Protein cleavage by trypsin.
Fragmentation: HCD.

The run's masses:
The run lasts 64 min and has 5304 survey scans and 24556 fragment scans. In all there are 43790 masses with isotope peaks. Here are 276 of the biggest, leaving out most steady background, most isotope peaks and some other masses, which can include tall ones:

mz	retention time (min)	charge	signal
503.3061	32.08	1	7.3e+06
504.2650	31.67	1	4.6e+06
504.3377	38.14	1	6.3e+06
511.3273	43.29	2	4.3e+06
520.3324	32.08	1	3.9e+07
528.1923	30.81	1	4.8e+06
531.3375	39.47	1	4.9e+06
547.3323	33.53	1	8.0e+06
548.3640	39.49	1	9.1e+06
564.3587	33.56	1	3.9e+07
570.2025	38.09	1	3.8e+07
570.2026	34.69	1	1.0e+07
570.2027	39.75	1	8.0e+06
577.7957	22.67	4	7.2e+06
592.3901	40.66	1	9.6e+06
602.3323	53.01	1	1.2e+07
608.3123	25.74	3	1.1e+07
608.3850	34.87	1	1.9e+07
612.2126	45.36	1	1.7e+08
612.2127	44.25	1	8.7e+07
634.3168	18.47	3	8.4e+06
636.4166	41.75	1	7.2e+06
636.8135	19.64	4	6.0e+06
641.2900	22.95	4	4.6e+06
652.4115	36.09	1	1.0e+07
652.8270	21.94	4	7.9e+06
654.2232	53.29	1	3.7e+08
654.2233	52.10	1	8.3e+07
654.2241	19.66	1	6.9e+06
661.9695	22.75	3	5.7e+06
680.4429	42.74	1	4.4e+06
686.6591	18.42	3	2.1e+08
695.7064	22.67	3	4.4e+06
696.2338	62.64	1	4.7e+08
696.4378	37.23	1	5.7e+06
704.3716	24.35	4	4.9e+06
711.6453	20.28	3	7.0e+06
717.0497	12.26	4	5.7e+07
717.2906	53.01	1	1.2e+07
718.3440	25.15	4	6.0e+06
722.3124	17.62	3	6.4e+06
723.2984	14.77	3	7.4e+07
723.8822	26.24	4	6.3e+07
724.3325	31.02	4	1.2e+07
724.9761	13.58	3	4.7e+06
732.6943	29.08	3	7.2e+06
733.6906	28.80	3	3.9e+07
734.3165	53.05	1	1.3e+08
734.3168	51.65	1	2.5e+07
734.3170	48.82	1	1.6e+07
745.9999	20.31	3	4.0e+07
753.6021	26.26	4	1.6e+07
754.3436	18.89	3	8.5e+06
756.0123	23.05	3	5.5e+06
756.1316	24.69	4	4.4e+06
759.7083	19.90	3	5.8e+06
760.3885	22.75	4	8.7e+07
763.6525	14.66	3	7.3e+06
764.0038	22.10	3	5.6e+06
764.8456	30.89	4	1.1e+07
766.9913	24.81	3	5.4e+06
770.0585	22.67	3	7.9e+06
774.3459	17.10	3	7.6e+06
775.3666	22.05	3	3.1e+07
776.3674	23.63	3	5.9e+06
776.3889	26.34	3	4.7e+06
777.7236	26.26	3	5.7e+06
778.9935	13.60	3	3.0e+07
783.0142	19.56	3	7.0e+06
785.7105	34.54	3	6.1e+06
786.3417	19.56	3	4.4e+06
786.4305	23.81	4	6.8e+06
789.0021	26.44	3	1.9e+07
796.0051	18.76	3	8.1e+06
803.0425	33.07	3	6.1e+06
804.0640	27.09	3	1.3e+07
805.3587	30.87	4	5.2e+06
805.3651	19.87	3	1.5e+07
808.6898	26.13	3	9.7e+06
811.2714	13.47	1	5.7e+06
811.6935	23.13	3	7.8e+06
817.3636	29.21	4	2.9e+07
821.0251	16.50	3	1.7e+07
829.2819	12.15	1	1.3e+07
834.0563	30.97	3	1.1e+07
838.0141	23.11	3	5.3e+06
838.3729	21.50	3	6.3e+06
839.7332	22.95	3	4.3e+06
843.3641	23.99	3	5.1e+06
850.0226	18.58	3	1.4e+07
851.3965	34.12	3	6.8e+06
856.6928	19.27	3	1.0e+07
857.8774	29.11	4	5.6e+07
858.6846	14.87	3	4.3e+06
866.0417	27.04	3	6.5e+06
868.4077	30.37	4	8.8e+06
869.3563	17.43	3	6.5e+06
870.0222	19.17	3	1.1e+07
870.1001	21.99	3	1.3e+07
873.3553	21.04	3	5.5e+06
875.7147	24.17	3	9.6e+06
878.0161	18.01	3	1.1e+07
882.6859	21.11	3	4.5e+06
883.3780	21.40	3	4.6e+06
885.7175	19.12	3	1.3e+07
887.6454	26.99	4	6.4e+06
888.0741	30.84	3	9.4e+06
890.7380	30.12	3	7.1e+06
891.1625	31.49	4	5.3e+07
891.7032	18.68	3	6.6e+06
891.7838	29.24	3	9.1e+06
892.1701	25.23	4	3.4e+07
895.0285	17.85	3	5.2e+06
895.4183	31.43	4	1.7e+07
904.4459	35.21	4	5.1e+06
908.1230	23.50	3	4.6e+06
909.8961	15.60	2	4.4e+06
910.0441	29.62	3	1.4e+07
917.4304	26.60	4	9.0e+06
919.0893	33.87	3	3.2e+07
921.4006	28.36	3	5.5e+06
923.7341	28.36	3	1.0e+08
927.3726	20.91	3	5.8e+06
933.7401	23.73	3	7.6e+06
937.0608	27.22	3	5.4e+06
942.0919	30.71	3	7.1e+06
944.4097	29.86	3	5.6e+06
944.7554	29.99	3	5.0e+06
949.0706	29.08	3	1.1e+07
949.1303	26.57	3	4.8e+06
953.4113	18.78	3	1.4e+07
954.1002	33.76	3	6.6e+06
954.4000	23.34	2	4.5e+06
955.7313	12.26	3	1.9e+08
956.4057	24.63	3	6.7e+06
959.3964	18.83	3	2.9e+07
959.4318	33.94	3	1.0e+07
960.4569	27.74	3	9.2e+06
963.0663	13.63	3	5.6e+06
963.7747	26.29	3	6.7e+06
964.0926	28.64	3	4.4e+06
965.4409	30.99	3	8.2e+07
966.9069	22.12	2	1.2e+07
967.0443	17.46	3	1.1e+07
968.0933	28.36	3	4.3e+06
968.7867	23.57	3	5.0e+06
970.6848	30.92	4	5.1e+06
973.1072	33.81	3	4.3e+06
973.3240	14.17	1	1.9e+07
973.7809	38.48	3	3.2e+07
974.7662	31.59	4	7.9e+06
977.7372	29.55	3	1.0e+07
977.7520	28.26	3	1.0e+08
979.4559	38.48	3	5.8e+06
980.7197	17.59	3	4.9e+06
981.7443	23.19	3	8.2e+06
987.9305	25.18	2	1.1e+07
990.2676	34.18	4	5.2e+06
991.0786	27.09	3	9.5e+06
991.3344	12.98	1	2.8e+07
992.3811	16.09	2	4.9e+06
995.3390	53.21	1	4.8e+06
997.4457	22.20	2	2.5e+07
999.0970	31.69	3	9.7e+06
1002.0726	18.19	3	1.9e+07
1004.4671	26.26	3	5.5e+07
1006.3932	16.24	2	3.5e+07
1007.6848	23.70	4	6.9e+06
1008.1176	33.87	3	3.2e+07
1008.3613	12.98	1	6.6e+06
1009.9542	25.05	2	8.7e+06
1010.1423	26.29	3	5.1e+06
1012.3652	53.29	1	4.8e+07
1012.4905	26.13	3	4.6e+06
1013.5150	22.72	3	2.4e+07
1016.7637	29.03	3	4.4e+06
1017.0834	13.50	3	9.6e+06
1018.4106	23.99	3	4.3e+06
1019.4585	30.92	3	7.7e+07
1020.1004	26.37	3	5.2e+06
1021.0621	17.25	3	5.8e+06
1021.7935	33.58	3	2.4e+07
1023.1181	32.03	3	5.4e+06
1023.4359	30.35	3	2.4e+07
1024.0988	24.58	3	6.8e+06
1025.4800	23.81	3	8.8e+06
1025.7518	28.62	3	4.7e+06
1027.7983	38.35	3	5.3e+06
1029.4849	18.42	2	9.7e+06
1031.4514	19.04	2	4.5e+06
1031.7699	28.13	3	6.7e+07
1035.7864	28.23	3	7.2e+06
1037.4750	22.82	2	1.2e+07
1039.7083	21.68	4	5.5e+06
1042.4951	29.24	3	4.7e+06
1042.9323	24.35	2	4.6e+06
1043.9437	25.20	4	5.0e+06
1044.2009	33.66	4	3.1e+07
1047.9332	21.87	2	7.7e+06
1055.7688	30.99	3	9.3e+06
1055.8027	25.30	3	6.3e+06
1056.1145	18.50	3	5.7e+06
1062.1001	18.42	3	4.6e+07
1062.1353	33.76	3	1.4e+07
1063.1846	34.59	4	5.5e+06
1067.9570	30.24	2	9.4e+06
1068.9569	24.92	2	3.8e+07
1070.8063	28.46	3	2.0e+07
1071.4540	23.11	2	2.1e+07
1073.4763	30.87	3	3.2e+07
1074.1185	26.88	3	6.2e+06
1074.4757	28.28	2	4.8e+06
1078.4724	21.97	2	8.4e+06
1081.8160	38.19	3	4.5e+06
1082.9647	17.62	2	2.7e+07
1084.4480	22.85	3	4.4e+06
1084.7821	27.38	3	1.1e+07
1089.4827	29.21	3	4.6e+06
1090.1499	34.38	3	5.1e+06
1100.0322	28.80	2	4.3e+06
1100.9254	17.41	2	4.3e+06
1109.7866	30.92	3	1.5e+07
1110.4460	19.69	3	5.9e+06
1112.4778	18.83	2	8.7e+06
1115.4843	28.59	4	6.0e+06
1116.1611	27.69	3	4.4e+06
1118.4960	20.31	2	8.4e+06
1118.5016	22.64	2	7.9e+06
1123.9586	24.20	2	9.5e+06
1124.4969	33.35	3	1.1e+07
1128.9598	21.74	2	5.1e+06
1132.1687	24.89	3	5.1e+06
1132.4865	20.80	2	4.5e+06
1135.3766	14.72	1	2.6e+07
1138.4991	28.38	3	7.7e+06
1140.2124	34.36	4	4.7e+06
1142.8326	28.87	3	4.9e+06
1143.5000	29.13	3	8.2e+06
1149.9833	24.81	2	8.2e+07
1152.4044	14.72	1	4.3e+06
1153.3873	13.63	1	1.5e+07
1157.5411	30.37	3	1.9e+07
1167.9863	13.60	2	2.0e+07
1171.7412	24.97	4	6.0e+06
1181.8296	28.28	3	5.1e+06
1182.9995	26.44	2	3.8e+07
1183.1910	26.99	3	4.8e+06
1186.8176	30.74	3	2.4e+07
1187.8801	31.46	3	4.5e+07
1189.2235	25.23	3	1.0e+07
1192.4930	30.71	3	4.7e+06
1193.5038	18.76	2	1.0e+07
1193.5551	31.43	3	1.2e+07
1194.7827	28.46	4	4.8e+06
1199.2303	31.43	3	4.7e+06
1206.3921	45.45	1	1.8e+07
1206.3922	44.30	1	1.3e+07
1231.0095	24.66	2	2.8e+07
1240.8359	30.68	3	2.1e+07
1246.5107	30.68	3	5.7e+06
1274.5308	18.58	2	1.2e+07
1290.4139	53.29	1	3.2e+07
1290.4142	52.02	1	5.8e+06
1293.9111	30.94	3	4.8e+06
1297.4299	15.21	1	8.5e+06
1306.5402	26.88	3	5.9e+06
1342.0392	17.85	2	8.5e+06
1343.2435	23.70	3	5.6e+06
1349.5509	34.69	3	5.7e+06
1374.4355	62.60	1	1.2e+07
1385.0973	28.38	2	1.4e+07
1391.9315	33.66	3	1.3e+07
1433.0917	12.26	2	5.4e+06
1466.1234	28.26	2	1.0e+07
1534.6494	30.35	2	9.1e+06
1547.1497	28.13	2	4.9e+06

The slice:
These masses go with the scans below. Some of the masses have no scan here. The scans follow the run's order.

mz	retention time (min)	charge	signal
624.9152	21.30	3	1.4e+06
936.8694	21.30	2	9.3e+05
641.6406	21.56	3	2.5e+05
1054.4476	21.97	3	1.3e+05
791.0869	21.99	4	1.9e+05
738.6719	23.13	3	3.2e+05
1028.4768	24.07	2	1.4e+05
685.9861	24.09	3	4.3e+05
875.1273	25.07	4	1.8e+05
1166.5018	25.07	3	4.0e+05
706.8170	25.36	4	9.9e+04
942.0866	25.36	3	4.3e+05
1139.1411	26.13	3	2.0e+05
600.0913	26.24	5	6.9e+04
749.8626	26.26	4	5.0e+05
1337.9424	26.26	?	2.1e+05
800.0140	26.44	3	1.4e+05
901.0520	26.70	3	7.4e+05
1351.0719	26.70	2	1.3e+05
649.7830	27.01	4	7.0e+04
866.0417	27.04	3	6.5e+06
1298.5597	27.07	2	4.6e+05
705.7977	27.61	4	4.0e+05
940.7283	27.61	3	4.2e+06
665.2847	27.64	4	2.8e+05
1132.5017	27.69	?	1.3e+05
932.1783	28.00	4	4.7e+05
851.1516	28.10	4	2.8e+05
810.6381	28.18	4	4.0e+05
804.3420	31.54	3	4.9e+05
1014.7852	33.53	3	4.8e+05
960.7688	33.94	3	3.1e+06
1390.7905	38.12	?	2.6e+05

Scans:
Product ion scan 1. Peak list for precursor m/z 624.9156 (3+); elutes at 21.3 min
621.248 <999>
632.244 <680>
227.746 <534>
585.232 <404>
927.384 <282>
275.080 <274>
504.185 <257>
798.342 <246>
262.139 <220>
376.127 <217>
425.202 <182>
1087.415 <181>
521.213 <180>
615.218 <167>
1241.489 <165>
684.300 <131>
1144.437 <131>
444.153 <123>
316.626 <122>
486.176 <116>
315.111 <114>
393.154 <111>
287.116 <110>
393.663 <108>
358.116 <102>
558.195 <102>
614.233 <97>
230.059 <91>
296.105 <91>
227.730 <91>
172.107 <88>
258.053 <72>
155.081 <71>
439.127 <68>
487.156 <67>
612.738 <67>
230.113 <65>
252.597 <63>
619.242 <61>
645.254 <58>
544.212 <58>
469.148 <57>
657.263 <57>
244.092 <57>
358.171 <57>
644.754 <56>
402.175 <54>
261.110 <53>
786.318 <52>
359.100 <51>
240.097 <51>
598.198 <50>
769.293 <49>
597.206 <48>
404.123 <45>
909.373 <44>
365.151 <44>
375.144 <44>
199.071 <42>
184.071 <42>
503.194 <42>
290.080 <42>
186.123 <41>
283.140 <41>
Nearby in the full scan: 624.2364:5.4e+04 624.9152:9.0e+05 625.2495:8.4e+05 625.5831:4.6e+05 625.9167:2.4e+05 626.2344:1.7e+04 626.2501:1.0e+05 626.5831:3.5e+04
Ion assignments: 262.139 = y2; 425.202 = y3; 585.232 = y4; 684.300 = y5; 798.342 = y6; 927.384 = y7; 1087.415 = y8; 544.212 = y8^2; 1144.437 = y9; 1241.489 = y10; 621.248 = y10^2; 275.080 = b2; 376.127 = b3; 504.185 = b4; 632.244 = b5; 786.318 = b7; 909.373 = y7-H2O; 612.738 = y10-NH3^2; 258.053 = b2-NH3; 358.116 = b3-H2O; 359.100 = b3-NH3; 486.176 = b4-H2O; 487.156 = b4-NH3; 614.233 = b5-H2O; 615.218 = b5-NH3; 769.293 = b7-NH3; 619.242 = precursor-NH3^3; 155.081 = int(PG); 230.113 = int(TQ); 244.092 = int(EN); 283.140 = int(QPG); 290.080 = int(C[+57.0215]E); 315.111 = int(PGC[+57.0215]); 358.171 = int(TQQ); 404.123 = int(C[+57.0215]EN); 439.127 = int(C[+57.0215]YD); 444.153 = int(PGC[+57.0215]E); 503.194 = int(C[+57.0215]ENV); 558.195 = int(PGC[+57.0215]EN); 657.263 = int(PGC[+57.0215]ENV)
Best hit: C[+57.0215]NTQQPGC[+57.0215]ENVC[+57.0215]YDK - 99%

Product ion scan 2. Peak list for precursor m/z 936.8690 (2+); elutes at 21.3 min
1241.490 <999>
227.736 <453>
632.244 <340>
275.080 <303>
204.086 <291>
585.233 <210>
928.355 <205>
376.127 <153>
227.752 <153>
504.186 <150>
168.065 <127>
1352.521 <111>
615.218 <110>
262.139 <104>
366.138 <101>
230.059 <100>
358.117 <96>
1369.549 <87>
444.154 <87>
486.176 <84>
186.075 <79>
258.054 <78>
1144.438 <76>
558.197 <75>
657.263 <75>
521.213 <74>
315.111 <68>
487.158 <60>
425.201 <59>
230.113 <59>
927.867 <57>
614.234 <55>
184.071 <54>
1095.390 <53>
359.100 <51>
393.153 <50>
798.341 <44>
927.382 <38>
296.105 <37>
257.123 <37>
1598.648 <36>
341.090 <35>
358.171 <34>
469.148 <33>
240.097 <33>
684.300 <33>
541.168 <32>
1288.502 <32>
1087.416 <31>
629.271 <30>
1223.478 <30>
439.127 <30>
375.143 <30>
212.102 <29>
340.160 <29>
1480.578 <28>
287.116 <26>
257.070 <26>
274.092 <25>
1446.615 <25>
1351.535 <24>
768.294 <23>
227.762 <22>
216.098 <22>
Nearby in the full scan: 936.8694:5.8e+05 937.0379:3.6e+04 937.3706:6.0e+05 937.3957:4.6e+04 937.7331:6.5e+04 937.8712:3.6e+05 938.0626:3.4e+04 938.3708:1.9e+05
The same neutral mass as scan 1, at another charge and at about the same time. Recurring here: that scan's y3, y4, y5, y6, y7, y8, y9 and y10.
Ion assignments: 262.139 = y2; 425.201 = y3; 585.233 = y4; 684.300 = y5; 798.341 = y6; 927.382 = y7; 1087.416 = y8; 1144.438 = y9; 1241.490 = y10; 1369.549 = y11; 1598.648 = y13; 275.080 = b2; 376.127 = b3; 504.186 = b4; 632.244 = b5; 1288.502 = b11; 1223.478 = y10-H2O; 1351.535 = y11-H2O; 1352.521 = y11-NH3; 1480.578 = y12-NH3; 257.070 = b2-H2O; 258.054 = b2-NH3; 358.117 = b3-H2O; 359.100 = b3-NH3; 486.176 = b4-H2O; 487.158 = b4-NH3; 614.234 = b5-H2O; 615.218 = b5-NH3; 927.867 = precursor-H2O^2; 928.355 = precursor-NH3^2; 212.102 = int(TQ-H2O); 216.098 = int(NT); 230.113 = int(TQ); 257.123 = int(QQ); 315.111 = int(PGC[+57.0215]); 340.160 = int(TQQ-H2O); 358.171 = int(TQQ); 439.127 = int(C[+57.0215]YD); 444.154 = int(PGC[+57.0215]E); 558.197 = int(PGC[+57.0215]EN); 657.263 = int(PGC[+57.0215]ENV)
Best hit: C[+57.0215]NTQQPGC[+57.0215]ENVC[+57.0215]YDK - 99%

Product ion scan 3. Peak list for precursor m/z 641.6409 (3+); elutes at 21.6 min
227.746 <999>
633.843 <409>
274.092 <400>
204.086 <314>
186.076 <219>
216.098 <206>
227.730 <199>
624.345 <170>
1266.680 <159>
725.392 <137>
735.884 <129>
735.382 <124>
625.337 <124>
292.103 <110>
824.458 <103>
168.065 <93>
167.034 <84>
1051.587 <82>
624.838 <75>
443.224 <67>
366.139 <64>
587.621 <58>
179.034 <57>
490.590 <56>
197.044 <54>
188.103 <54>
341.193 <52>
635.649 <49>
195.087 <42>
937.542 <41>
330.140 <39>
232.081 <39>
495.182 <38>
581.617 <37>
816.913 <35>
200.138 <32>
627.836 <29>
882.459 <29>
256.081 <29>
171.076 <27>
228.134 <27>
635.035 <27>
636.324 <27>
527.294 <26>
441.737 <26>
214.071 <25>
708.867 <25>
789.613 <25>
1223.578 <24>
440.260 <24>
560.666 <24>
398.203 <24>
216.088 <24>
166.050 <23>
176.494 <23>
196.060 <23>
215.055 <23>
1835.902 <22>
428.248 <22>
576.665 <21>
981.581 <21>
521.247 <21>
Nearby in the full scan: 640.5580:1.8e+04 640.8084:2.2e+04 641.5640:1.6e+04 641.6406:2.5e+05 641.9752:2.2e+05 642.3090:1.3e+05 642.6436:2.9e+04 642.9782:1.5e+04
Ion assignments: 341.193 = y3; 440.260 = y4; 527.294 = y5; 624.345 = y6; 725.392 = y7; 824.458 = y8; 937.542 = y9; 1051.587 = y10; 216.098 = b2; 330.140 = b3; 443.224 = b4; 188.103 = a2; 168.065 = HexNAc-2H2O; 186.076 = HexNAc-H2O; 204.086 = HexNAc; 274.092 = NeuAc-H2O; 292.103 = NeuAc; 366.139 = HexHexNAc; 490.590 = Y1^3; 633.843 = Y0^2; 735.382 = Y1^2; 1266.680 = Y0; 195.087 = int(GH); 200.138 = int(NL-CO); 228.134 = int(NL); 428.248 = int(TNLV); 735.884 = Y1^2 isotope
Best hit: NTNLVTPSVGHK + O-linked sugar of composition HexNAc1Hex1NeuAc1 (+656.228 Da) (site open) - 90%

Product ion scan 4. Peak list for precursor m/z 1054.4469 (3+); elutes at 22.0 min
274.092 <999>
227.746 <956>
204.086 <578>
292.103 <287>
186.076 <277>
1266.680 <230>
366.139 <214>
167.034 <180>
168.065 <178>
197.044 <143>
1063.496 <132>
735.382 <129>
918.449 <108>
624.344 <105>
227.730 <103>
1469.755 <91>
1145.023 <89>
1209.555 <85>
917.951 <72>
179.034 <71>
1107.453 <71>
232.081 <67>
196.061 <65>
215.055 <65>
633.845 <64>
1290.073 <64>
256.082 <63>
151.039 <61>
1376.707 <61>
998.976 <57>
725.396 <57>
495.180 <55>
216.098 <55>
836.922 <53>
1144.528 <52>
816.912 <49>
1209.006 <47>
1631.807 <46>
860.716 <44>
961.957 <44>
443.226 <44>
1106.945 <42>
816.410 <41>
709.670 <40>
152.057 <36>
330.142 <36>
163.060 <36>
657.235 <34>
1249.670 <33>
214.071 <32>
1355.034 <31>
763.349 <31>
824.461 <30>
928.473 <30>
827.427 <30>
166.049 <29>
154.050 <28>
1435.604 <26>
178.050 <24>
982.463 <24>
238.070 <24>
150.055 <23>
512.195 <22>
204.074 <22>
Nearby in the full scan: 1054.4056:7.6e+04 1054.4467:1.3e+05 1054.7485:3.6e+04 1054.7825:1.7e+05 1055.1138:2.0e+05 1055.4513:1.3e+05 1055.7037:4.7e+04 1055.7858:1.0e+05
Ion assignments: 624.344 = y6; 725.396 = y7; 824.461 = y8; 216.098 = b2; 330.142 = b3; 443.226 = b4; 827.427 = b8; 168.065 = HexNAc-2H2O; 186.076 = HexNAc-H2O; 204.086 = HexNAc; 274.092 = NeuAc-H2O; 292.103 = NeuAc; 366.139 = HexHexNAc; 633.845 = Y0^2; 657.235 = HexHexNAcNeuAc; 735.382 = Y1^2; 1266.680 = Y0; 1469.755 = Y1
Best hit: NTNLVTPSVGHK with O-linked sugar of composition HexNAc2Hex2NeuAc4 (+1894.646 Da); the site is not settled - 90%

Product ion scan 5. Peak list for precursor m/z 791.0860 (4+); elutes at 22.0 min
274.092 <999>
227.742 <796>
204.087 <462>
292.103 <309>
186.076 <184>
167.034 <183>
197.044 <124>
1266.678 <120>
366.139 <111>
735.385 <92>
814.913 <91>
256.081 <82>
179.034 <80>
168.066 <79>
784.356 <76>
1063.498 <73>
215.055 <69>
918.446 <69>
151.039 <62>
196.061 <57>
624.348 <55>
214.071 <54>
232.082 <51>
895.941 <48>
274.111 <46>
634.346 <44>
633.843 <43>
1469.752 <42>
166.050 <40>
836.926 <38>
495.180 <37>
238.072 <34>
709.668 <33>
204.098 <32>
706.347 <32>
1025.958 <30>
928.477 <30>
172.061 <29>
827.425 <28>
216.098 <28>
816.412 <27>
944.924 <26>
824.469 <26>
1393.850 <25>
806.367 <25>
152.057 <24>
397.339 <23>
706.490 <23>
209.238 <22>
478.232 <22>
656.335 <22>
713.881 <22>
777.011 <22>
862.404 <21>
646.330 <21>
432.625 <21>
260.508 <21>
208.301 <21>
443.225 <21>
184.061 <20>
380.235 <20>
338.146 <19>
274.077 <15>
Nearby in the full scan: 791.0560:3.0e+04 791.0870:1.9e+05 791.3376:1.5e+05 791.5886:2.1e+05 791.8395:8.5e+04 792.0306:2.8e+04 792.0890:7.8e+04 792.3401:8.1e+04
Ion assignments: none made
Best hit: no reliable match

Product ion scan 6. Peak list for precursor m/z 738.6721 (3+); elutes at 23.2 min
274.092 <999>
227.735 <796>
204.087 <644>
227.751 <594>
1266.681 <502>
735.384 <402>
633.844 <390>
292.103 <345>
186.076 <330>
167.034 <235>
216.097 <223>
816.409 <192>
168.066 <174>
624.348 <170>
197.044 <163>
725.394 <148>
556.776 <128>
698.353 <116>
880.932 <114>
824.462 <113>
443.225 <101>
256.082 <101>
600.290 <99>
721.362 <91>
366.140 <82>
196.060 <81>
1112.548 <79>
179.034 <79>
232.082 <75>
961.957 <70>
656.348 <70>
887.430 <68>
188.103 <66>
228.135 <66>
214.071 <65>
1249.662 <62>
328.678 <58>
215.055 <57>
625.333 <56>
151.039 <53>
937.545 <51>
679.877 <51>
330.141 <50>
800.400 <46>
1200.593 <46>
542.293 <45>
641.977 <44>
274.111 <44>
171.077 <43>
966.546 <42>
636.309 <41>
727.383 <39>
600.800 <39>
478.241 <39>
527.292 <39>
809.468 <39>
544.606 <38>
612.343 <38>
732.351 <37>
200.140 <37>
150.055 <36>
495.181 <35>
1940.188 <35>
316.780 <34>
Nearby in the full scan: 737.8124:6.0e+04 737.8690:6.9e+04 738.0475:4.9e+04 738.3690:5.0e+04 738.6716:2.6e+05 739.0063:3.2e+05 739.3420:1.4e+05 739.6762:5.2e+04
Ion assignments: 527.292 = y5; 624.348 = y6; 725.394 = y7; 824.462 = y8; 937.545 = y9; 216.097 = b2; 330.141 = b3; 443.225 = b4; 542.293 = b5; 625.333 = b6-H2O; 188.103 = a2; 168.066 = HexNAc-2H2O; 186.076 = HexNAc-H2O; 204.087 = HexNAc; 274.092 = NeuAc-H2O; 292.103 = NeuAc; 366.140 = HexHexNAc; 633.844 = Y0^2; 735.384 = Y1^2; 1266.681 = Y0; 200.140 = int(NL-CO); 228.135 = int(NL); 478.241 = int(PSVGH)
Best hit: NTNLVTPSVGHK with O-linked sugar of composition HexNAc1Hex1NeuAc2 (+947.323 Da); the site is not settled - 90%

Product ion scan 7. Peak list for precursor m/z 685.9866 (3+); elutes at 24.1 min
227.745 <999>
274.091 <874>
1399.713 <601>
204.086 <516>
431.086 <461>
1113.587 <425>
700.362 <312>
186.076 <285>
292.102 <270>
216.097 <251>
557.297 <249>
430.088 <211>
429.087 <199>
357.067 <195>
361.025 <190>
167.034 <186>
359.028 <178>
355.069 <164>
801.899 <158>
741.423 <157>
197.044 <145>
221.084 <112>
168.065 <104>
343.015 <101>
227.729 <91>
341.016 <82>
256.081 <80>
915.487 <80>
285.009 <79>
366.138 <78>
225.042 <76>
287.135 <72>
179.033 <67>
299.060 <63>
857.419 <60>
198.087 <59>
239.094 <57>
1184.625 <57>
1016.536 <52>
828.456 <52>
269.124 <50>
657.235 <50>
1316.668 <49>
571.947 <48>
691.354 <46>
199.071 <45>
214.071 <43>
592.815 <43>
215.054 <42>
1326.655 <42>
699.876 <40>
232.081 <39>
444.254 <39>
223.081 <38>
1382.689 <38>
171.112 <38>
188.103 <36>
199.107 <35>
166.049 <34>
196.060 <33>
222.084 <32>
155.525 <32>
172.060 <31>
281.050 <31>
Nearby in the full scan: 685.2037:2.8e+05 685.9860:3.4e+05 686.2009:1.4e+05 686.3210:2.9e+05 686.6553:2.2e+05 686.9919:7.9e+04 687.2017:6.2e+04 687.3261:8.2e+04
Ion assignments: 444.254 = y4; 741.423 = y7; 828.456 = y8; 915.487 = y9; 1016.536 = y10; 1113.587 = y11; 557.297 = y11^2; 1184.625 = y12; 592.815 = y12^2; 216.097 = b2; 287.135 = b3; 198.087 = b2-H2O; 199.071 = b2-NH3; 269.124 = b3-H2O; 188.103 = a2; 168.065 = HexNAc-2H2O; 186.076 = HexNAc-H2O; 204.086 = HexNAc; 274.091 = NeuAc-H2O; 292.102 = NeuAc; 366.138 = HexHexNAc; 657.235 = HexHexNAcNeuAc; 700.362 = Y0^2; 801.899 = Y1^2; 1399.713 = Y0; 171.112 = int(PT-CO); 199.107 = int(PT)
Best hit: NTAPTSSPSITAPR + O-linked sugar of composition HexNAc1Hex1NeuAc1 (+656.228 Da) (site open) - 90%

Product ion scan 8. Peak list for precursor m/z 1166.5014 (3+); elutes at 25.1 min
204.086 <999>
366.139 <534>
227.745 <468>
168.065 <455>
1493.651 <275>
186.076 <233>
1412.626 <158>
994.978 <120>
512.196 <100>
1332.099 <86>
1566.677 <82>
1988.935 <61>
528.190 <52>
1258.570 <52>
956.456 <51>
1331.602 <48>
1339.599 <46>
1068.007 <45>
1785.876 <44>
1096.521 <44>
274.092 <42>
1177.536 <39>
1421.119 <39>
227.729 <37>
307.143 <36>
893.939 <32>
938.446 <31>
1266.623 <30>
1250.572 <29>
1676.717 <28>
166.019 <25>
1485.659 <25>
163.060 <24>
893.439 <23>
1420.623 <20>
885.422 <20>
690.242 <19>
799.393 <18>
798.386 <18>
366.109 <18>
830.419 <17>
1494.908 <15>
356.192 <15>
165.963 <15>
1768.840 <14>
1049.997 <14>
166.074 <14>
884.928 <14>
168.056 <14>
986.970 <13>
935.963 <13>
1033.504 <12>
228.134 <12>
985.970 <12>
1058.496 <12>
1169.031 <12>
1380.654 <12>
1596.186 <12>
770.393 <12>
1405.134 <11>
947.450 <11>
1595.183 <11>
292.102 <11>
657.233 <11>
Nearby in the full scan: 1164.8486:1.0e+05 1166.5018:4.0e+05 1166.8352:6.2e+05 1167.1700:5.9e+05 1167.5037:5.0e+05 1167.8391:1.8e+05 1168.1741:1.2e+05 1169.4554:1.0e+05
Ion assignments: 307.143 = y2; 830.419 = y7; 228.134 = b2; 356.192 = b3; 798.386 = b7; 885.422 = b8; 956.456 = b9; 1266.623 = b12; 1380.654 = b13; 938.446 = b9-H2O; 770.393 = a7; 168.065 = HexNAc-2H2O; 186.076 = HexNAc-H2O; 204.086 = HexNAc; 366.139 = HexHexNAc; 512.196 = HexHexNAcFuc; 528.190 = Hex2HexNAc; 893.439 = Y0^2; 994.978 = Y1^2; 1068.007 = Y1+Fuc^2; 1096.521 = Y2^2; 1177.536 = Y3^2; 1258.570 = Y4^2; 1339.599 = Y5^2; 1785.876 = Y0; 1988.935 = Y1; 799.393 = b7 isotope; 893.939 = Y0^2 isotope
Best hit: LNQASFHSAPNVNVC[+57.0215]K with an N-glycan of about 1712 Da, composition not settled - 90%

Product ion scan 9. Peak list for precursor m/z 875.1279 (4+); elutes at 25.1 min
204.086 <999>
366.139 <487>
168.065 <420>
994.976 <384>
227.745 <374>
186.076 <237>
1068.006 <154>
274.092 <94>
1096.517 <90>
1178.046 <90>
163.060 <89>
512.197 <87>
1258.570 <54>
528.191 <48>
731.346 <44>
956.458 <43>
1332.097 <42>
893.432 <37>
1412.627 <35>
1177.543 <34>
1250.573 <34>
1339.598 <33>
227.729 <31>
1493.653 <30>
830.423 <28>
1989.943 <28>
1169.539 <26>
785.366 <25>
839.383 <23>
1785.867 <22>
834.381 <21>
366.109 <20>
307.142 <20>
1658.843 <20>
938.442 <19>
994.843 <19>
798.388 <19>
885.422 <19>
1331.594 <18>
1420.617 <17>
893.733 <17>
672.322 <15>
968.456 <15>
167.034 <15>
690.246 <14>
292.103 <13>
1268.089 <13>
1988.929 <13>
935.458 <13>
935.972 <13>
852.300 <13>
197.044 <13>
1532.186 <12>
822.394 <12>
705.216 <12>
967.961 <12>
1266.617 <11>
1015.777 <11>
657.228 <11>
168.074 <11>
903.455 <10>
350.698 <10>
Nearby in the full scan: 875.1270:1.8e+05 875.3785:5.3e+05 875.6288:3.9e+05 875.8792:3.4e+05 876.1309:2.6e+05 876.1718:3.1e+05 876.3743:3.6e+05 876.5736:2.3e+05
Ion assignments: 307.142 = y2; 830.423 = y7; 798.388 = b7; 885.422 = b8; 956.458 = b9; 1266.617 = b12; 938.442 = b9-H2O; 168.065 = HexNAc-2H2O; 186.076 = HexNAc-H2O; 204.086 = HexNAc; 366.139 = HexHexNAc; 512.197 = HexHexNAcFuc; 528.191 = Hex2HexNAc; 731.346 = Y2^3; 785.366 = Y3^3; 839.383 = Y4^3; 893.432 = Y0^2; 994.976 = Y1^2; 1068.006 = Y1+Fuc^2; 1096.517 = Y2^2; 1169.539 = Y2+Fuc^2; 1177.543 = Y3^2; 1258.570 = Y4^2; 1339.598 = Y5^2; 1785.867 = Y0; 1988.929 = Y1; 1178.046 = Y3^2 isotope; 1989.943 = Y1 isotope
Best hit: LNQASFHSAPNVNVC[+57.0215]K carrying about 1712 Da of N-glycan of unsettled composition - 90%

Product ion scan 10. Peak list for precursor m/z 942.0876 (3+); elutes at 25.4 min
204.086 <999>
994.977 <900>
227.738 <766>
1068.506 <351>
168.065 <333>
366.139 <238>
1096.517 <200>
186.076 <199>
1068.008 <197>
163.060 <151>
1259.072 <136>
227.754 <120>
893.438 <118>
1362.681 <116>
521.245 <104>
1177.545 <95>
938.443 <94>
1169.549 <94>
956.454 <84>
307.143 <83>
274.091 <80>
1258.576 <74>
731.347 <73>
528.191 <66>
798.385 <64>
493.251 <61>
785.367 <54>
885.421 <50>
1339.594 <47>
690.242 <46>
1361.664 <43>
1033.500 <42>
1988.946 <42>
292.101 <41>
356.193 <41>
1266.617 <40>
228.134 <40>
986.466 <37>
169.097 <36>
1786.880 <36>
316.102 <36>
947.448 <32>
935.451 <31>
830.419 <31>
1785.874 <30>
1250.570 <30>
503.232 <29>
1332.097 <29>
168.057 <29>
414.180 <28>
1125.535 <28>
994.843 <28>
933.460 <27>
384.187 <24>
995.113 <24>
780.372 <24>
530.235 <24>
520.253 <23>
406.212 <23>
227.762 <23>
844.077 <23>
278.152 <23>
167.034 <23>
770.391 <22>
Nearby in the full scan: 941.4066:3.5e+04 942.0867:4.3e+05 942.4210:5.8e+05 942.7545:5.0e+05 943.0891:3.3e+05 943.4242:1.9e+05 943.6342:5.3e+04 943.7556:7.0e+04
Ion assignments: 307.143 = y2; 406.212 = y3; 520.253 = y4; 830.419 = y7; 1125.535 = y10; 228.134 = b2; 356.193 = b3; 798.385 = b7; 885.421 = b8; 956.454 = b9; 1266.617 = b12; 503.232 = y4-NH3; 780.372 = b7-H2O; 938.443 = b9-H2O; 770.391 = a7; 168.065 = HexNAc-2H2O; 186.076 = HexNAc-H2O; 204.086 = HexNAc; 366.139 = HexHexNAc; 528.191 = Hex2HexNAc; 731.347 = Y2^3; 785.367 = Y3^3; 893.438 = Y0^2; 994.977 = Y1^2; 1068.008 = Y1+Fuc^2; 1096.517 = Y2^2; 1169.549 = Y2+Fuc^2; 1177.545 = Y3^2; 1258.576 = Y4^2; 1339.594 = Y5^2; 1785.874 = Y0; 1988.946 = Y1; 169.097 = int(AP); 1068.506 = Y1+Fuc^2 isotope; 1259.072 = Y4^2 isotope; 1786.880 = Y0 isotope
Best hit: LNQASFHSAPNVNVC[+57.0215]K, glycosylated (about 1038 Da of glycan, composition uncertain) - 90%

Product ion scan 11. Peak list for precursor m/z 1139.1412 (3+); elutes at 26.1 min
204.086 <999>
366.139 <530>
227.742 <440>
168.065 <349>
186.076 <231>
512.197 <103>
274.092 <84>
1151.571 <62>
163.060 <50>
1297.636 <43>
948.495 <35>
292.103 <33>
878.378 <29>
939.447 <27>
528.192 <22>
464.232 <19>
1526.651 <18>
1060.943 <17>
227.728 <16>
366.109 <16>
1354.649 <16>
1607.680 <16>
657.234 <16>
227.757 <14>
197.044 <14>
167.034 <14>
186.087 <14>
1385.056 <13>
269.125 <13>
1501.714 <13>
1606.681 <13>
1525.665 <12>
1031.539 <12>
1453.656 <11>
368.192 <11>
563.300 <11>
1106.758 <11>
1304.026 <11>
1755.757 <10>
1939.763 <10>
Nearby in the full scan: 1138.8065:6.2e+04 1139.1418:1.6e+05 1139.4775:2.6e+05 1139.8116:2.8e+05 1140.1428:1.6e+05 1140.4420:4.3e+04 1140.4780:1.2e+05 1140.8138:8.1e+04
Ion assignments: 464.232 = y3; 563.300 = y4; 186.087 = b2; 269.125 = b3-H2O; 368.192 = b4-H2O; 168.065 = HexNAc-2H2O; 186.076 = HexNAc-H2O; 204.086 = HexNAc; 274.092 = NeuAc-H2O; 292.103 = NeuAc; 366.139 = HexHexNAc; 512.197 = HexHexNAcFuc; 528.192 = Hex2HexNAc; 657.234 = HexHexNAcNeuAc; 948.495 = Y0; 1151.571 = Y1; 1297.636 = Y1+Fuc; 1354.649 = Y2
Best hit: N[+2465.8937]ATVVWMK picked at isotope +1 - 90%

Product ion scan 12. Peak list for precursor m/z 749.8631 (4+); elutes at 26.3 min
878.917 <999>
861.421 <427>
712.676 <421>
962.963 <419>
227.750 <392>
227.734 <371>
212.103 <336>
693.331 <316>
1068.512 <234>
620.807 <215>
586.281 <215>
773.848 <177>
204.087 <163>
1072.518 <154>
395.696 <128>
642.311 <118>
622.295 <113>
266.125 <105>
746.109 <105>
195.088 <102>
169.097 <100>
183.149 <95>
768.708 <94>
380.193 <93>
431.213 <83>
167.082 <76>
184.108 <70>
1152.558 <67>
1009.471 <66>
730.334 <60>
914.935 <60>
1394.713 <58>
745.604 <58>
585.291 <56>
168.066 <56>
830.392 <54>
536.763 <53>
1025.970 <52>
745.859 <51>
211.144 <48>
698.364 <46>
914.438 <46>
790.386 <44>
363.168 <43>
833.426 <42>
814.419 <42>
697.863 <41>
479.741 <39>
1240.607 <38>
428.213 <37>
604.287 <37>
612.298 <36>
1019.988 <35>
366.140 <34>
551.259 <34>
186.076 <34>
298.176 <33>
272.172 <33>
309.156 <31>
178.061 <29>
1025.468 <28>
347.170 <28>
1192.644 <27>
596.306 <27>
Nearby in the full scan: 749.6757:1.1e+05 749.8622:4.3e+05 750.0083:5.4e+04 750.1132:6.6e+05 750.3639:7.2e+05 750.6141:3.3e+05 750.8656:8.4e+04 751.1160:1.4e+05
Ion assignments: 272.172 = y2; 814.419 = y6; 730.334 = y12^2; 773.848 = y13^2; 830.392 = y14^2; 878.917 = y15^2; 586.281 = y15^3; 914.438 = y16^2; 962.963 = y17^2; 642.311 = y17^3; 1019.988 = y18^2; 1068.512 = y19^2; 712.676 = y19^3; 1152.558 = y21^2; 768.708 = y21^3; 195.088 = b2; 266.125 = b3; 551.259 = b6; 622.295 = b7; 693.331 = b8; 347.170 = b8^2; 790.386 = b9; 395.696 = b9^2; 861.421 = b10; 431.213 = b10^2; 479.741 = b11^2; 1072.518 = b12; 536.763 = b12^2; 585.291 = b13^2; 1240.607 = b14; 620.807 = b14^2; 1009.471 = y8-NH3; 604.287 = b7-H2O; 612.298 = b14-NH3^2; 833.426 = a10; 745.604 = precursor-NH3^4; 169.097 = int(AP); 183.149 = int(PL-CO); 184.108 = int(PN-CO); 211.144 = int(PL); 212.103 = int(PN); 298.176 = int(PLS); 309.156 = int(PNP); 380.193 = int(PAPN); 428.213 = int(PSTAA); 745.859 = precursor-NH3^4 isotope; 746.109 = precursor-NH3^4 2nd isotope; 914.935 = y16^2 isotope
Best hit: GHAPSTAAPAPNPAPLSSSMQPDEERQPR - 99%

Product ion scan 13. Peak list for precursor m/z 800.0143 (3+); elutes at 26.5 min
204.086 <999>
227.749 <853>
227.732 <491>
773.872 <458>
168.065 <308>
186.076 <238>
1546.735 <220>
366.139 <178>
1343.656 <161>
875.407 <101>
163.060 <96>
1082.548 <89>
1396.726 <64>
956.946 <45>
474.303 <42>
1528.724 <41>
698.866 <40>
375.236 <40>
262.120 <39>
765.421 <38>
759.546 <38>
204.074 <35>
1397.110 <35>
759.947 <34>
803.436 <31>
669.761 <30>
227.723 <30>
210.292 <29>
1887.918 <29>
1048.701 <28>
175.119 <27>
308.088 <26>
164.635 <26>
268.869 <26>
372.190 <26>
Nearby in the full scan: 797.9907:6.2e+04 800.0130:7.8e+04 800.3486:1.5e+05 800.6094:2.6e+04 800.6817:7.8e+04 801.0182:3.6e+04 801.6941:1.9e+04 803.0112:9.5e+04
Ion assignments: 175.119 = y1; 375.236 = y3; 474.303 = y4; 765.421 = y6; 1082.548 = y9; 262.120 = b2; 168.065 = HexNAc-2H2O; 186.076 = HexNAc-H2O; 204.086 = HexNAc; 366.139 = HexHexNAc; 773.872 = Y1^2; 875.407 = Y2^2; 1343.656 = Y0; 1546.735 = Y1
Best hit: FN[+1054.3700]STEYQVVTR - 90%

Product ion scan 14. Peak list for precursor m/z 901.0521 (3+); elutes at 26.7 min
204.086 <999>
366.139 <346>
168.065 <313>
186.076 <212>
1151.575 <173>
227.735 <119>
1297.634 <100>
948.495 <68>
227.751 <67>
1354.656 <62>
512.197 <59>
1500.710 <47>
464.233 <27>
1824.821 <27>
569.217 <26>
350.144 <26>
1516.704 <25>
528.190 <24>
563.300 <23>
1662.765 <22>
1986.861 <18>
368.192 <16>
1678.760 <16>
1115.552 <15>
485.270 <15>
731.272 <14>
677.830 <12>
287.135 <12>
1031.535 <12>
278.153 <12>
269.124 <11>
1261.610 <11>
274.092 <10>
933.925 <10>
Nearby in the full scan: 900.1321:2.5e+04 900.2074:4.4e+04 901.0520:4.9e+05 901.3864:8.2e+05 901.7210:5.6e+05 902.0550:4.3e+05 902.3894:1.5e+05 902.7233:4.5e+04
Ion assignments: 278.153 = y2; 464.233 = y3; 563.300 = y4; 287.135 = b3; 485.270 = b5; 269.124 = b3-H2O; 368.192 = b4-H2O; 168.065 = HexNAc-2H2O; 186.076 = HexNAc-H2O; 204.086 = HexNAc; 366.139 = HexHexNAc; 512.197 = HexHexNAcFuc; 528.190 = Hex2HexNAc; 677.830 = Y2^2; 948.495 = Y0; 1151.575 = Y1; 1297.634 = Y1+Fuc; 1354.656 = Y2; 1500.710 = Y2+Fuc; 1516.704 = Y3; 1678.760 = Y4
Best hit: NATVVWMK carrying about 1753 Da of N-glycan of unsettled composition - 90%

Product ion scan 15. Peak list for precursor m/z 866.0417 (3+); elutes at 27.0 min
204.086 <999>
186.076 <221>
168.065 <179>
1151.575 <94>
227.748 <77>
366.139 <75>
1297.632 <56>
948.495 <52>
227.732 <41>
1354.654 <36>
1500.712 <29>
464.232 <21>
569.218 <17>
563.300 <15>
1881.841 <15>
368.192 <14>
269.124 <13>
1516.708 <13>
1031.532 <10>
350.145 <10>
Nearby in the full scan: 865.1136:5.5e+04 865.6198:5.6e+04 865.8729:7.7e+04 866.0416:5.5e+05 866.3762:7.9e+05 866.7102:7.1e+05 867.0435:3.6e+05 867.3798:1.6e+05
Ion assignments: 464.232 = y3; 563.300 = y4; 269.124 = b3-H2O; 368.192 = b4-H2O; 168.065 = HexNAc-2H2O; 186.076 = HexNAc-H2O; 204.086 = HexNAc; 366.139 = HexHexNAc; 948.495 = Y0; 1151.575 = Y1; 1297.632 = Y1+Fuc; 1354.654 = Y2; 1500.712 = Y2+Fuc; 1516.708 = Y3
Best hit: N[+1647.6132]ATVVWMK - 90%

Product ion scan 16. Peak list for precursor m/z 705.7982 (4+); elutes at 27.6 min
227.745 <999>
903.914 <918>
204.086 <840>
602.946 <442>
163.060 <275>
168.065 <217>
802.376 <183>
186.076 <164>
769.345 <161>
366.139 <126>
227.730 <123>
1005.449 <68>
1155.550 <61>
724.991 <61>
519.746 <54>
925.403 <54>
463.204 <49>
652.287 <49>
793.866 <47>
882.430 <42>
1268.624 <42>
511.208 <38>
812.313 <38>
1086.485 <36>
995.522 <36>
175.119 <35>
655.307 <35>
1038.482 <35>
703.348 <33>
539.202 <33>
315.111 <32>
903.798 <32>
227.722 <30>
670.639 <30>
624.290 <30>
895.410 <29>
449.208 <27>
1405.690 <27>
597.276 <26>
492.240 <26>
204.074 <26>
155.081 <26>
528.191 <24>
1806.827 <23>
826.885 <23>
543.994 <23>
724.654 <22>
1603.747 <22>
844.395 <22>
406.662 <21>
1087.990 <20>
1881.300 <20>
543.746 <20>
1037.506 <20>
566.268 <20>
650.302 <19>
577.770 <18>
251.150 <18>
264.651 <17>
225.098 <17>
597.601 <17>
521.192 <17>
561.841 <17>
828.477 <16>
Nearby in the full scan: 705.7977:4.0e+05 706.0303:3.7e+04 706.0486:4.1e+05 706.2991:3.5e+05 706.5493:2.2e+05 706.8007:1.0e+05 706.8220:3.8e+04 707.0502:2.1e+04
Ion assignments: 175.119 = y1; 566.268 = y4; 155.081 = b2; 315.111 = b3; 539.202 = b5; 652.287 = b6; 812.313 = b7; 406.662 = b7^2; 925.403 = b8; 463.204 = b8^2; 1038.482 = b9; 519.746 = b9^2; 521.192 = b5-H2O; 511.208 = a5; 624.290 = a6; 168.065 = HexNAc-2H2O; 186.076 = HexNAc-H2O; 204.086 = HexNAc; 366.139 = HexHexNAc; 528.191 = Hex2HexNAc; 543.746 = Y3^4; 602.946 = Y1^3; 670.639 = Y2^3; 724.654 = Y3^3; 802.376 = Y0^2; 903.914 = Y1^2; 1005.449 = Y2^2; 1086.485 = Y3^2; 1603.747 = Y0; 1806.827 = Y1; 225.098 = int(SH); 251.150 = int(HL); 543.994 = Y3^4 isotope
Best hit: GPC[+57.0215]SHLC[+57.0215]LINYN[+1216.4229]R - 90%

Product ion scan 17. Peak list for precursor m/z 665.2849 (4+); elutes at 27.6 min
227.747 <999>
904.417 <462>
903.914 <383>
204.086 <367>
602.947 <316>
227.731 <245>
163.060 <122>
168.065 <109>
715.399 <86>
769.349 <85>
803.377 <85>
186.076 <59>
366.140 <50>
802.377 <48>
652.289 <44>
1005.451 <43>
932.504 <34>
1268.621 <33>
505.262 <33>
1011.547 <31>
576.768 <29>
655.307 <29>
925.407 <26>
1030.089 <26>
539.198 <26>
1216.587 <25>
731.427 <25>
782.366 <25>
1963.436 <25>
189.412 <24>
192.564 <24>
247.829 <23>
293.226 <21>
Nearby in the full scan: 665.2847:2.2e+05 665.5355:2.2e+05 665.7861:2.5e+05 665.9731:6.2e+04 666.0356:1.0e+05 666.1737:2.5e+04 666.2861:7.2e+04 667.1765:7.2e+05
Ion assignments: 539.198 = b5; 652.289 = b6; 925.407 = b8; 576.768 = b10^2; 168.065 = HexNAc-2H2O; 186.076 = HexNAc-H2O; 204.086 = HexNAc; 366.140 = HexHexNAc; 602.947 = Y1^3; 802.377 = Y0^2; 903.914 = Y1^2; 1005.451 = Y2^2; 904.417 = Y1^2 isotope
Best hit: GPC[+57.0215]SHLC[+57.0215]LINYN[+1054.3700]R - 90%

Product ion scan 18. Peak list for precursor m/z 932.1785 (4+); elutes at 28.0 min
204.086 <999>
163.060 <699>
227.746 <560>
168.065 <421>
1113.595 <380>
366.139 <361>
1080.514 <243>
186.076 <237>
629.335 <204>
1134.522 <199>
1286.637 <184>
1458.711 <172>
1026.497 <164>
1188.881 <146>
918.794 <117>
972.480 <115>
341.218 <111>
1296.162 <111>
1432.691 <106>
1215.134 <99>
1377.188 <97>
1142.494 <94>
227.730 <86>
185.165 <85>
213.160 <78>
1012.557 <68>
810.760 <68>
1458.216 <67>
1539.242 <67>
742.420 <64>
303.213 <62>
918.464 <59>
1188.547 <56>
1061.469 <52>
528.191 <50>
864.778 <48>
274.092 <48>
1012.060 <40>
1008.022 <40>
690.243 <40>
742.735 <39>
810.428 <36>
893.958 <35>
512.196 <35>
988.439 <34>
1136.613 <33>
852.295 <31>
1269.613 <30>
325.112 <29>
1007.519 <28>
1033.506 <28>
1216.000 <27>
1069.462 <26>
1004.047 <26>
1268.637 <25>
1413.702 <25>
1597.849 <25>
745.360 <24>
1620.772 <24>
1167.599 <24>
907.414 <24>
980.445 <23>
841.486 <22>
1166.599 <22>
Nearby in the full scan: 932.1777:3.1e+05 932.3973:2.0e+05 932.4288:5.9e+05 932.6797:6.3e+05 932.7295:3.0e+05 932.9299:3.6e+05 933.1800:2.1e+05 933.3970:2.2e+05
Ion assignments: 303.213 = y2; 629.335 = y5; 742.420 = y6; 841.486 = y7; 1136.613 = y10; 213.160 = b2; 341.218 = b3; 185.165 = a2; 168.065 = HexNAc-2H2O; 186.076 = HexNAc-H2O; 204.086 = HexNAc; 366.139 = HexHexNAc; 528.191 = Hex2HexNAc; 742.735 = Y1^3; 810.428 = Y2^3; 918.464 = Y4^3; 972.480 = Y5^3; 1012.060 = Y0^2; 1113.595 = Y1^2; 1215.134 = Y2^2; 1296.162 = Y3^2; 1377.188 = Y4^2; 1458.216 = Y5^2; 810.760 = Y2^3 isotope; 918.794 = Y4^3 isotope; 1012.557 = Y0^2 isotope; 1458.711 = Y5^2 isotope
Best hit: LVQVGIYNGTHVIPNDRK plus an N-glycan near 1703 Da; its composition is open - 90%

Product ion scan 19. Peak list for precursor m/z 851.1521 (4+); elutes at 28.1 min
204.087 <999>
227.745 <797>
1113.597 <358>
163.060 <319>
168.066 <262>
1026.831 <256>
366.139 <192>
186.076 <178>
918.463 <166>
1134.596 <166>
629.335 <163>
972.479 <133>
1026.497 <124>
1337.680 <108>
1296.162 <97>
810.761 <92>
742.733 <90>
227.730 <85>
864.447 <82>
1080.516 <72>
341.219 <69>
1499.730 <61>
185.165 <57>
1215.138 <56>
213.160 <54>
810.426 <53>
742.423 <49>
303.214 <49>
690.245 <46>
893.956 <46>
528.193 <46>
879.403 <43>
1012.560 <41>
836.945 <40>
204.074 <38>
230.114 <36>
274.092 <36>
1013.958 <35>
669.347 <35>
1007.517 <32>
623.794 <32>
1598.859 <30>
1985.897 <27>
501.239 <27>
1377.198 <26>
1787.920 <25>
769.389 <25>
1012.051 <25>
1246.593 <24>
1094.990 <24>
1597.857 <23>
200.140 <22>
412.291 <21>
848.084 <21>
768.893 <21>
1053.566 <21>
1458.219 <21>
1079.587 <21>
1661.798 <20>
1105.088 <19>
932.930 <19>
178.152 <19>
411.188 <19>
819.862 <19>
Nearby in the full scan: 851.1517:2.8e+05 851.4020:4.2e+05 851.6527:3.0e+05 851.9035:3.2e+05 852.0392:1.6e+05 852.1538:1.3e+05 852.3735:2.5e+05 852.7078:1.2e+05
Ion assignments: 303.214 = y2; 629.335 = y5; 742.423 = y6; 213.160 = b2; 341.219 = b3; 185.165 = a2; 168.066 = HexNAc-2H2O; 186.076 = HexNAc-H2O; 204.087 = HexNAc; 366.139 = HexHexNAc; 528.193 = Hex2HexNAc; 742.733 = Y1^3; 810.426 = Y2^3; 864.447 = Y3^3; 918.463 = Y4^3; 972.479 = Y5^3; 1012.051 = Y0^2; 1113.597 = Y1^2; 1215.138 = Y2^2; 1296.162 = Y3^2; 1377.198 = Y4^2; 1458.219 = Y5^2; 810.761 = Y2^3 isotope; 1012.560 = Y0^2 isotope
Best hit: LVQVGIYN[+1378.4757]GTHVIPNDRK - 90%

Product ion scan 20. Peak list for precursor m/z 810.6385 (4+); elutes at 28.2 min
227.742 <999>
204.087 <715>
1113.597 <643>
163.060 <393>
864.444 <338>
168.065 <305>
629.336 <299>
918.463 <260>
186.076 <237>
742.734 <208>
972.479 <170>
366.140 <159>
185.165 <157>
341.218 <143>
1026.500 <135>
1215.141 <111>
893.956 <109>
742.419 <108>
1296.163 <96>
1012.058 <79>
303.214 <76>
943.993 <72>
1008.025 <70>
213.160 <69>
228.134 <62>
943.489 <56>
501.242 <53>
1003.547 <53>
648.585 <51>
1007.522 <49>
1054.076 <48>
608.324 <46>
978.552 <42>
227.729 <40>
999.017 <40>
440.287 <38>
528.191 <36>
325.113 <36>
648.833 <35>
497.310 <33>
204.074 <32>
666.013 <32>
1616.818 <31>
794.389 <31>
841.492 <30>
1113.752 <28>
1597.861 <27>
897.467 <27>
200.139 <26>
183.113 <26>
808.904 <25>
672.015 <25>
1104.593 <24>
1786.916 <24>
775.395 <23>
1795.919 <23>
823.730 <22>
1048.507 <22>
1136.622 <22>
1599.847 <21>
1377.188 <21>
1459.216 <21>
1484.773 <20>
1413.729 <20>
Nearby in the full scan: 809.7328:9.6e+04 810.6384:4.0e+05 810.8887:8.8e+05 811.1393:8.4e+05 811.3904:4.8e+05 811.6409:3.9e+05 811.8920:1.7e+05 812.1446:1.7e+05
Ion assignments: 303.214 = y2; 629.336 = y5; 742.419 = y6; 841.492 = y7; 978.552 = y8; 1136.622 = y10; 1413.729 = y12; 213.160 = b2; 341.218 = b3; 440.287 = b4; 497.310 = b5; 897.467 = y16-NH3^2; 185.165 = a2; 168.065 = HexNAc-2H2O; 186.076 = HexNAc-H2O; 204.087 = HexNAc; 366.140 = HexHexNAc; 528.191 = Hex2HexNAc; 648.585 = Y3^4; 742.734 = Y1^3; 864.444 = Y3^3; 918.463 = Y4^3; 972.479 = Y5^3; 1012.058 = Y0^2; 1113.597 = Y1^2; 1215.141 = Y2^2; 1296.163 = Y3^2; 1377.188 = Y4^2; 200.139 = int(VQ-CO); 228.134 = int(VQ); 648.833 = Y3^4 isotope
Best hit: LVQVGIYN[+1216.4229]GTHVIPNDRK - 90%

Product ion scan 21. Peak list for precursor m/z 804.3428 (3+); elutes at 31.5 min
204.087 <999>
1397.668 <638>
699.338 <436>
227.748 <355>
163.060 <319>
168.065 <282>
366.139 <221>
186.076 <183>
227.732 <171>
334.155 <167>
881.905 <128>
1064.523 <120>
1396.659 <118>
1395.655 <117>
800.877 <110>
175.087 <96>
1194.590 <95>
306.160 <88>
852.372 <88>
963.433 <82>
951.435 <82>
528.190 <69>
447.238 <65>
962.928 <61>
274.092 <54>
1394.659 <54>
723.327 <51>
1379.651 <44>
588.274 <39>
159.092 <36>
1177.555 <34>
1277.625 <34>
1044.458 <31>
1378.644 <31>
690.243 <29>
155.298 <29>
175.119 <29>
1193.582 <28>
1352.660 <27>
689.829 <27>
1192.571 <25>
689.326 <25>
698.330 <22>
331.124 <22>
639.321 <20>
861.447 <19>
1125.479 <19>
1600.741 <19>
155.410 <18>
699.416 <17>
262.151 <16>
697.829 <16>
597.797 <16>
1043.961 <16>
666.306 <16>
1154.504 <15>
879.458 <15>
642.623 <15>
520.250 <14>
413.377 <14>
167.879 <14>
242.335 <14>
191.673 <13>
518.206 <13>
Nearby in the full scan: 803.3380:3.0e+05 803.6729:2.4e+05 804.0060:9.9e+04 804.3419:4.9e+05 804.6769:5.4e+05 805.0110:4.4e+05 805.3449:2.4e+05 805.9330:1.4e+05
Ion assignments: 175.119 = y1; 262.151 = y2; 520.250 = y5; 861.447 = y8; 334.155 = b2; 447.238 = b3; 306.160 = a2; 168.065 = HexNAc-2H2O; 186.076 = HexNAc-H2O; 204.087 = HexNAc; 366.139 = HexHexNAc; 528.190 = Hex2HexNAc; 588.274 = Y3^3; 597.797 = Y0^2; 699.338 = Y1^2; 800.877 = Y2^2; 881.905 = Y3^2; 962.928 = Y4^2; 1043.961 = Y5^2; 1194.590 = Y0; 1397.668 = Y1; 1600.741 = Y2; 159.092 = W immonium; 963.433 = Y4^2 isotope; 1044.458 = Y5^2 isotope
Best hit: FWLVEGN[+1216.4229]SSR - 90%

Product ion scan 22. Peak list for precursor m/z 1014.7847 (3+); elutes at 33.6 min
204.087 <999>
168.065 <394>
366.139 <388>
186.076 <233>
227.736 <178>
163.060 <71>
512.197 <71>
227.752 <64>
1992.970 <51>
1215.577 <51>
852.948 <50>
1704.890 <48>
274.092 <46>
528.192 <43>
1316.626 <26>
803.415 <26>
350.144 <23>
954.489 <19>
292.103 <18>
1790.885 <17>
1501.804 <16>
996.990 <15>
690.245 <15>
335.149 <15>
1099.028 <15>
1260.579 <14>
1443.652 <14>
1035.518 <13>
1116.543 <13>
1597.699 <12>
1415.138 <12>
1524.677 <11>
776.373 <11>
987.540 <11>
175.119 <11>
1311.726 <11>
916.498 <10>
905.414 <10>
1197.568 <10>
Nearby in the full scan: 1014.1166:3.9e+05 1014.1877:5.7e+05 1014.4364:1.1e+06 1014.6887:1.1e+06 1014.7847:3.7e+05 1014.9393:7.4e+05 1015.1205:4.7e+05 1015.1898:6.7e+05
Ion assignments: 175.119 = y1; 803.415 = y6; 916.498 = y7; 987.540 = y8; 168.065 = HexNAc-2H2O; 186.076 = HexNAc-H2O; 204.087 = HexNAc; 366.139 = HexHexNAc; 528.192 = Hex2HexNAc; 852.948 = Y1^2; 954.489 = Y2^2; 1035.518 = Y3^2; 1116.543 = Y4^2; 1197.568 = Y5^2; 1501.804 = Y0; 1704.890 = Y1
Best hit: VLNSTAISLQWNR, glycosylated (about 1541 Da of glycan, composition uncertain) - 90%

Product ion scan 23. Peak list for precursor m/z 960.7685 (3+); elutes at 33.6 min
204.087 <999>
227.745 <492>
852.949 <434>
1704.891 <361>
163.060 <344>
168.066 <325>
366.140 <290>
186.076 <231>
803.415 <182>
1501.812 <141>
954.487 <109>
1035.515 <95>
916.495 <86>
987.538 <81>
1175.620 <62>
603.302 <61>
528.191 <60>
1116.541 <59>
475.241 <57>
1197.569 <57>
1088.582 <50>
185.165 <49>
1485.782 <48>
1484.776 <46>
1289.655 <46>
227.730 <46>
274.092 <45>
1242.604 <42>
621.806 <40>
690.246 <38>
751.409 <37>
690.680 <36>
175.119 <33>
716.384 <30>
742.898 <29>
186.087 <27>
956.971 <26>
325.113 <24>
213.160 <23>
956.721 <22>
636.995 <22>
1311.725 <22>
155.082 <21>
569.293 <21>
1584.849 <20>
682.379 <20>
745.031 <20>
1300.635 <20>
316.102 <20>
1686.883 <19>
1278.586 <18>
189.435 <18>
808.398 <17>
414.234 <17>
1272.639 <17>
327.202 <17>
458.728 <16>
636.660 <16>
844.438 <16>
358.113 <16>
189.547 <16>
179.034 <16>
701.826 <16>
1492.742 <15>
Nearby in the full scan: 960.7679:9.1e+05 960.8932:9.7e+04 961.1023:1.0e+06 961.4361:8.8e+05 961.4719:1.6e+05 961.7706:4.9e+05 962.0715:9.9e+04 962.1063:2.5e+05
Ion assignments: 175.119 = y1; 475.241 = y3; 603.302 = y4; 716.384 = y5; 803.415 = y6; 916.495 = y7; 987.538 = y8; 1088.582 = y9; 1175.620 = y10; 1289.655 = y11; 213.160 = b2; 327.202 = b3; 414.234 = b4; 1272.639 = y11-NH3; 569.293 = b6-NH3; 682.379 = b7-NH3; 185.165 = a2; 168.066 = HexNAc-2H2O; 186.076 = HexNAc-H2O; 204.087 = HexNAc; 366.140 = HexHexNAc; 528.191 = Hex2HexNAc; 636.660 = Y2^3; 690.680 = Y3^3; 751.409 = Y0^2; 852.949 = Y1^2; 954.487 = Y2^2; 1035.515 = Y3^2; 1116.541 = Y4^2; 1197.569 = Y5^2; 1501.812 = Y0; 1704.891 = Y1; 636.995 = Y2^3 isotope
Best hit: VLNSTAISLQWNR plus an N-glycan near 1378 Da; its composition is open - 90%

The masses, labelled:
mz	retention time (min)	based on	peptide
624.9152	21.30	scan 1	C[+57.0215]NTQQPGC[+57.0215]ENVC[+57.0215]YDK
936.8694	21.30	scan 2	C[+57.0215]NTQQPGC[+57.0215]ENVC[+57.0215]YDK
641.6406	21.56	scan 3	NTNLVTPSVGHK with O-linked sugar of composition HexNAc1Hex1NeuAc1 (+656.228 Da) (unlocalised)
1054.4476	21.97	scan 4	NTNLVTPSVGHK and O-linked sugar of composition HexNAc2Hex2NeuAc4 (+1894.646 Da), position not fixed by the fragments
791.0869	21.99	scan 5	unknown
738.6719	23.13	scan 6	NTNLVTPSVGHK plus O-linked sugar of composition HexNAc1Hex1NeuAc2 (+947.323 Da), site not determined
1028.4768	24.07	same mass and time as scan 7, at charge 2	NTAPTSSPSITAPR plus O-linked sugar of composition HexNAc1Hex1NeuAc1 (+656.228 Da), site not determined
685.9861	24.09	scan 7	NTAPTSSPSITAPR plus O-linked sugar of composition HexNAc1Hex1NeuAc1 (+656.228 Da), site not determined
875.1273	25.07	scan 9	LNQASFHSAPNVNVC[+57.0215]K, glycosylated (about 1712 Da of glycan, composition uncertain)
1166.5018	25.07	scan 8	LNQASFHSAPNVNVC[+57.0215]K plus an N-glycan near 1712 Da; its composition is open
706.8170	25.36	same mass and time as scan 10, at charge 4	LNQASFHSAPNVNVC[+57.0215]K, glycosylated (about 1038 Da of glycan, composition uncertain)
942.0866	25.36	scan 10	LNQASFHSAPNVNVC[+57.0215]K, glycosylated (about 1038 Da of glycan, composition uncertain)
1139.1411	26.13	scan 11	N[+2465.8937]ATVVWMK picked at isotope +1
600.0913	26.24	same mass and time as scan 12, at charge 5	GHAPSTAAPAPNPAPLSSSMQPDEERQPR
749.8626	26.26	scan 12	GHAPSTAAPAPNPAPLSSSMQPDEERQPR
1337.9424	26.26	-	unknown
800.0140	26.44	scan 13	FN[+1054.3700]STEYQVVTR
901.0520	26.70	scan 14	NATVVWMK with an N-glycan of about 1753 Da, composition not settled
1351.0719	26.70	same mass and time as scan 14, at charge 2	NATVVWMK with an N-glycan of about 1753 Da, composition not settled
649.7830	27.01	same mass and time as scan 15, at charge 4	N[+1647.6132]ATVVWMK
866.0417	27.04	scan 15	N[+1647.6132]ATVVWMK
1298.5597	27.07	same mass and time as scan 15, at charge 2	N[+1647.6132]ATVVWMK
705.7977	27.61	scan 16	GPC[+57.0215]SHLC[+57.0215]LINYN[+1216.4229]R
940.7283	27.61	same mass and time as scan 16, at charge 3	GPC[+57.0215]SHLC[+57.0215]LINYN[+1216.4229]R
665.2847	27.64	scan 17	GPC[+57.0215]SHLC[+57.0215]LINYN[+1054.3700]R
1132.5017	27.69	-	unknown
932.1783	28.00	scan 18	LVQVGIYNGTHVIPNDRK carrying about 1703 Da of N-glycan of unsettled composition
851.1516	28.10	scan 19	LVQVGIYN[+1378.4757]GTHVIPNDRK
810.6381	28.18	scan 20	LVQVGIYN[+1216.4229]GTHVIPNDRK
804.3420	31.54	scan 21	FWLVEGN[+1216.4229]SSR
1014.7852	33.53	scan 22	VLNSTAISLQWNR plus an N-glycan near 1541 Da; its composition is open
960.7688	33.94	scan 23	VLNSTAISLQWNR plus an N-glycan near 1378 Da; its composition is open
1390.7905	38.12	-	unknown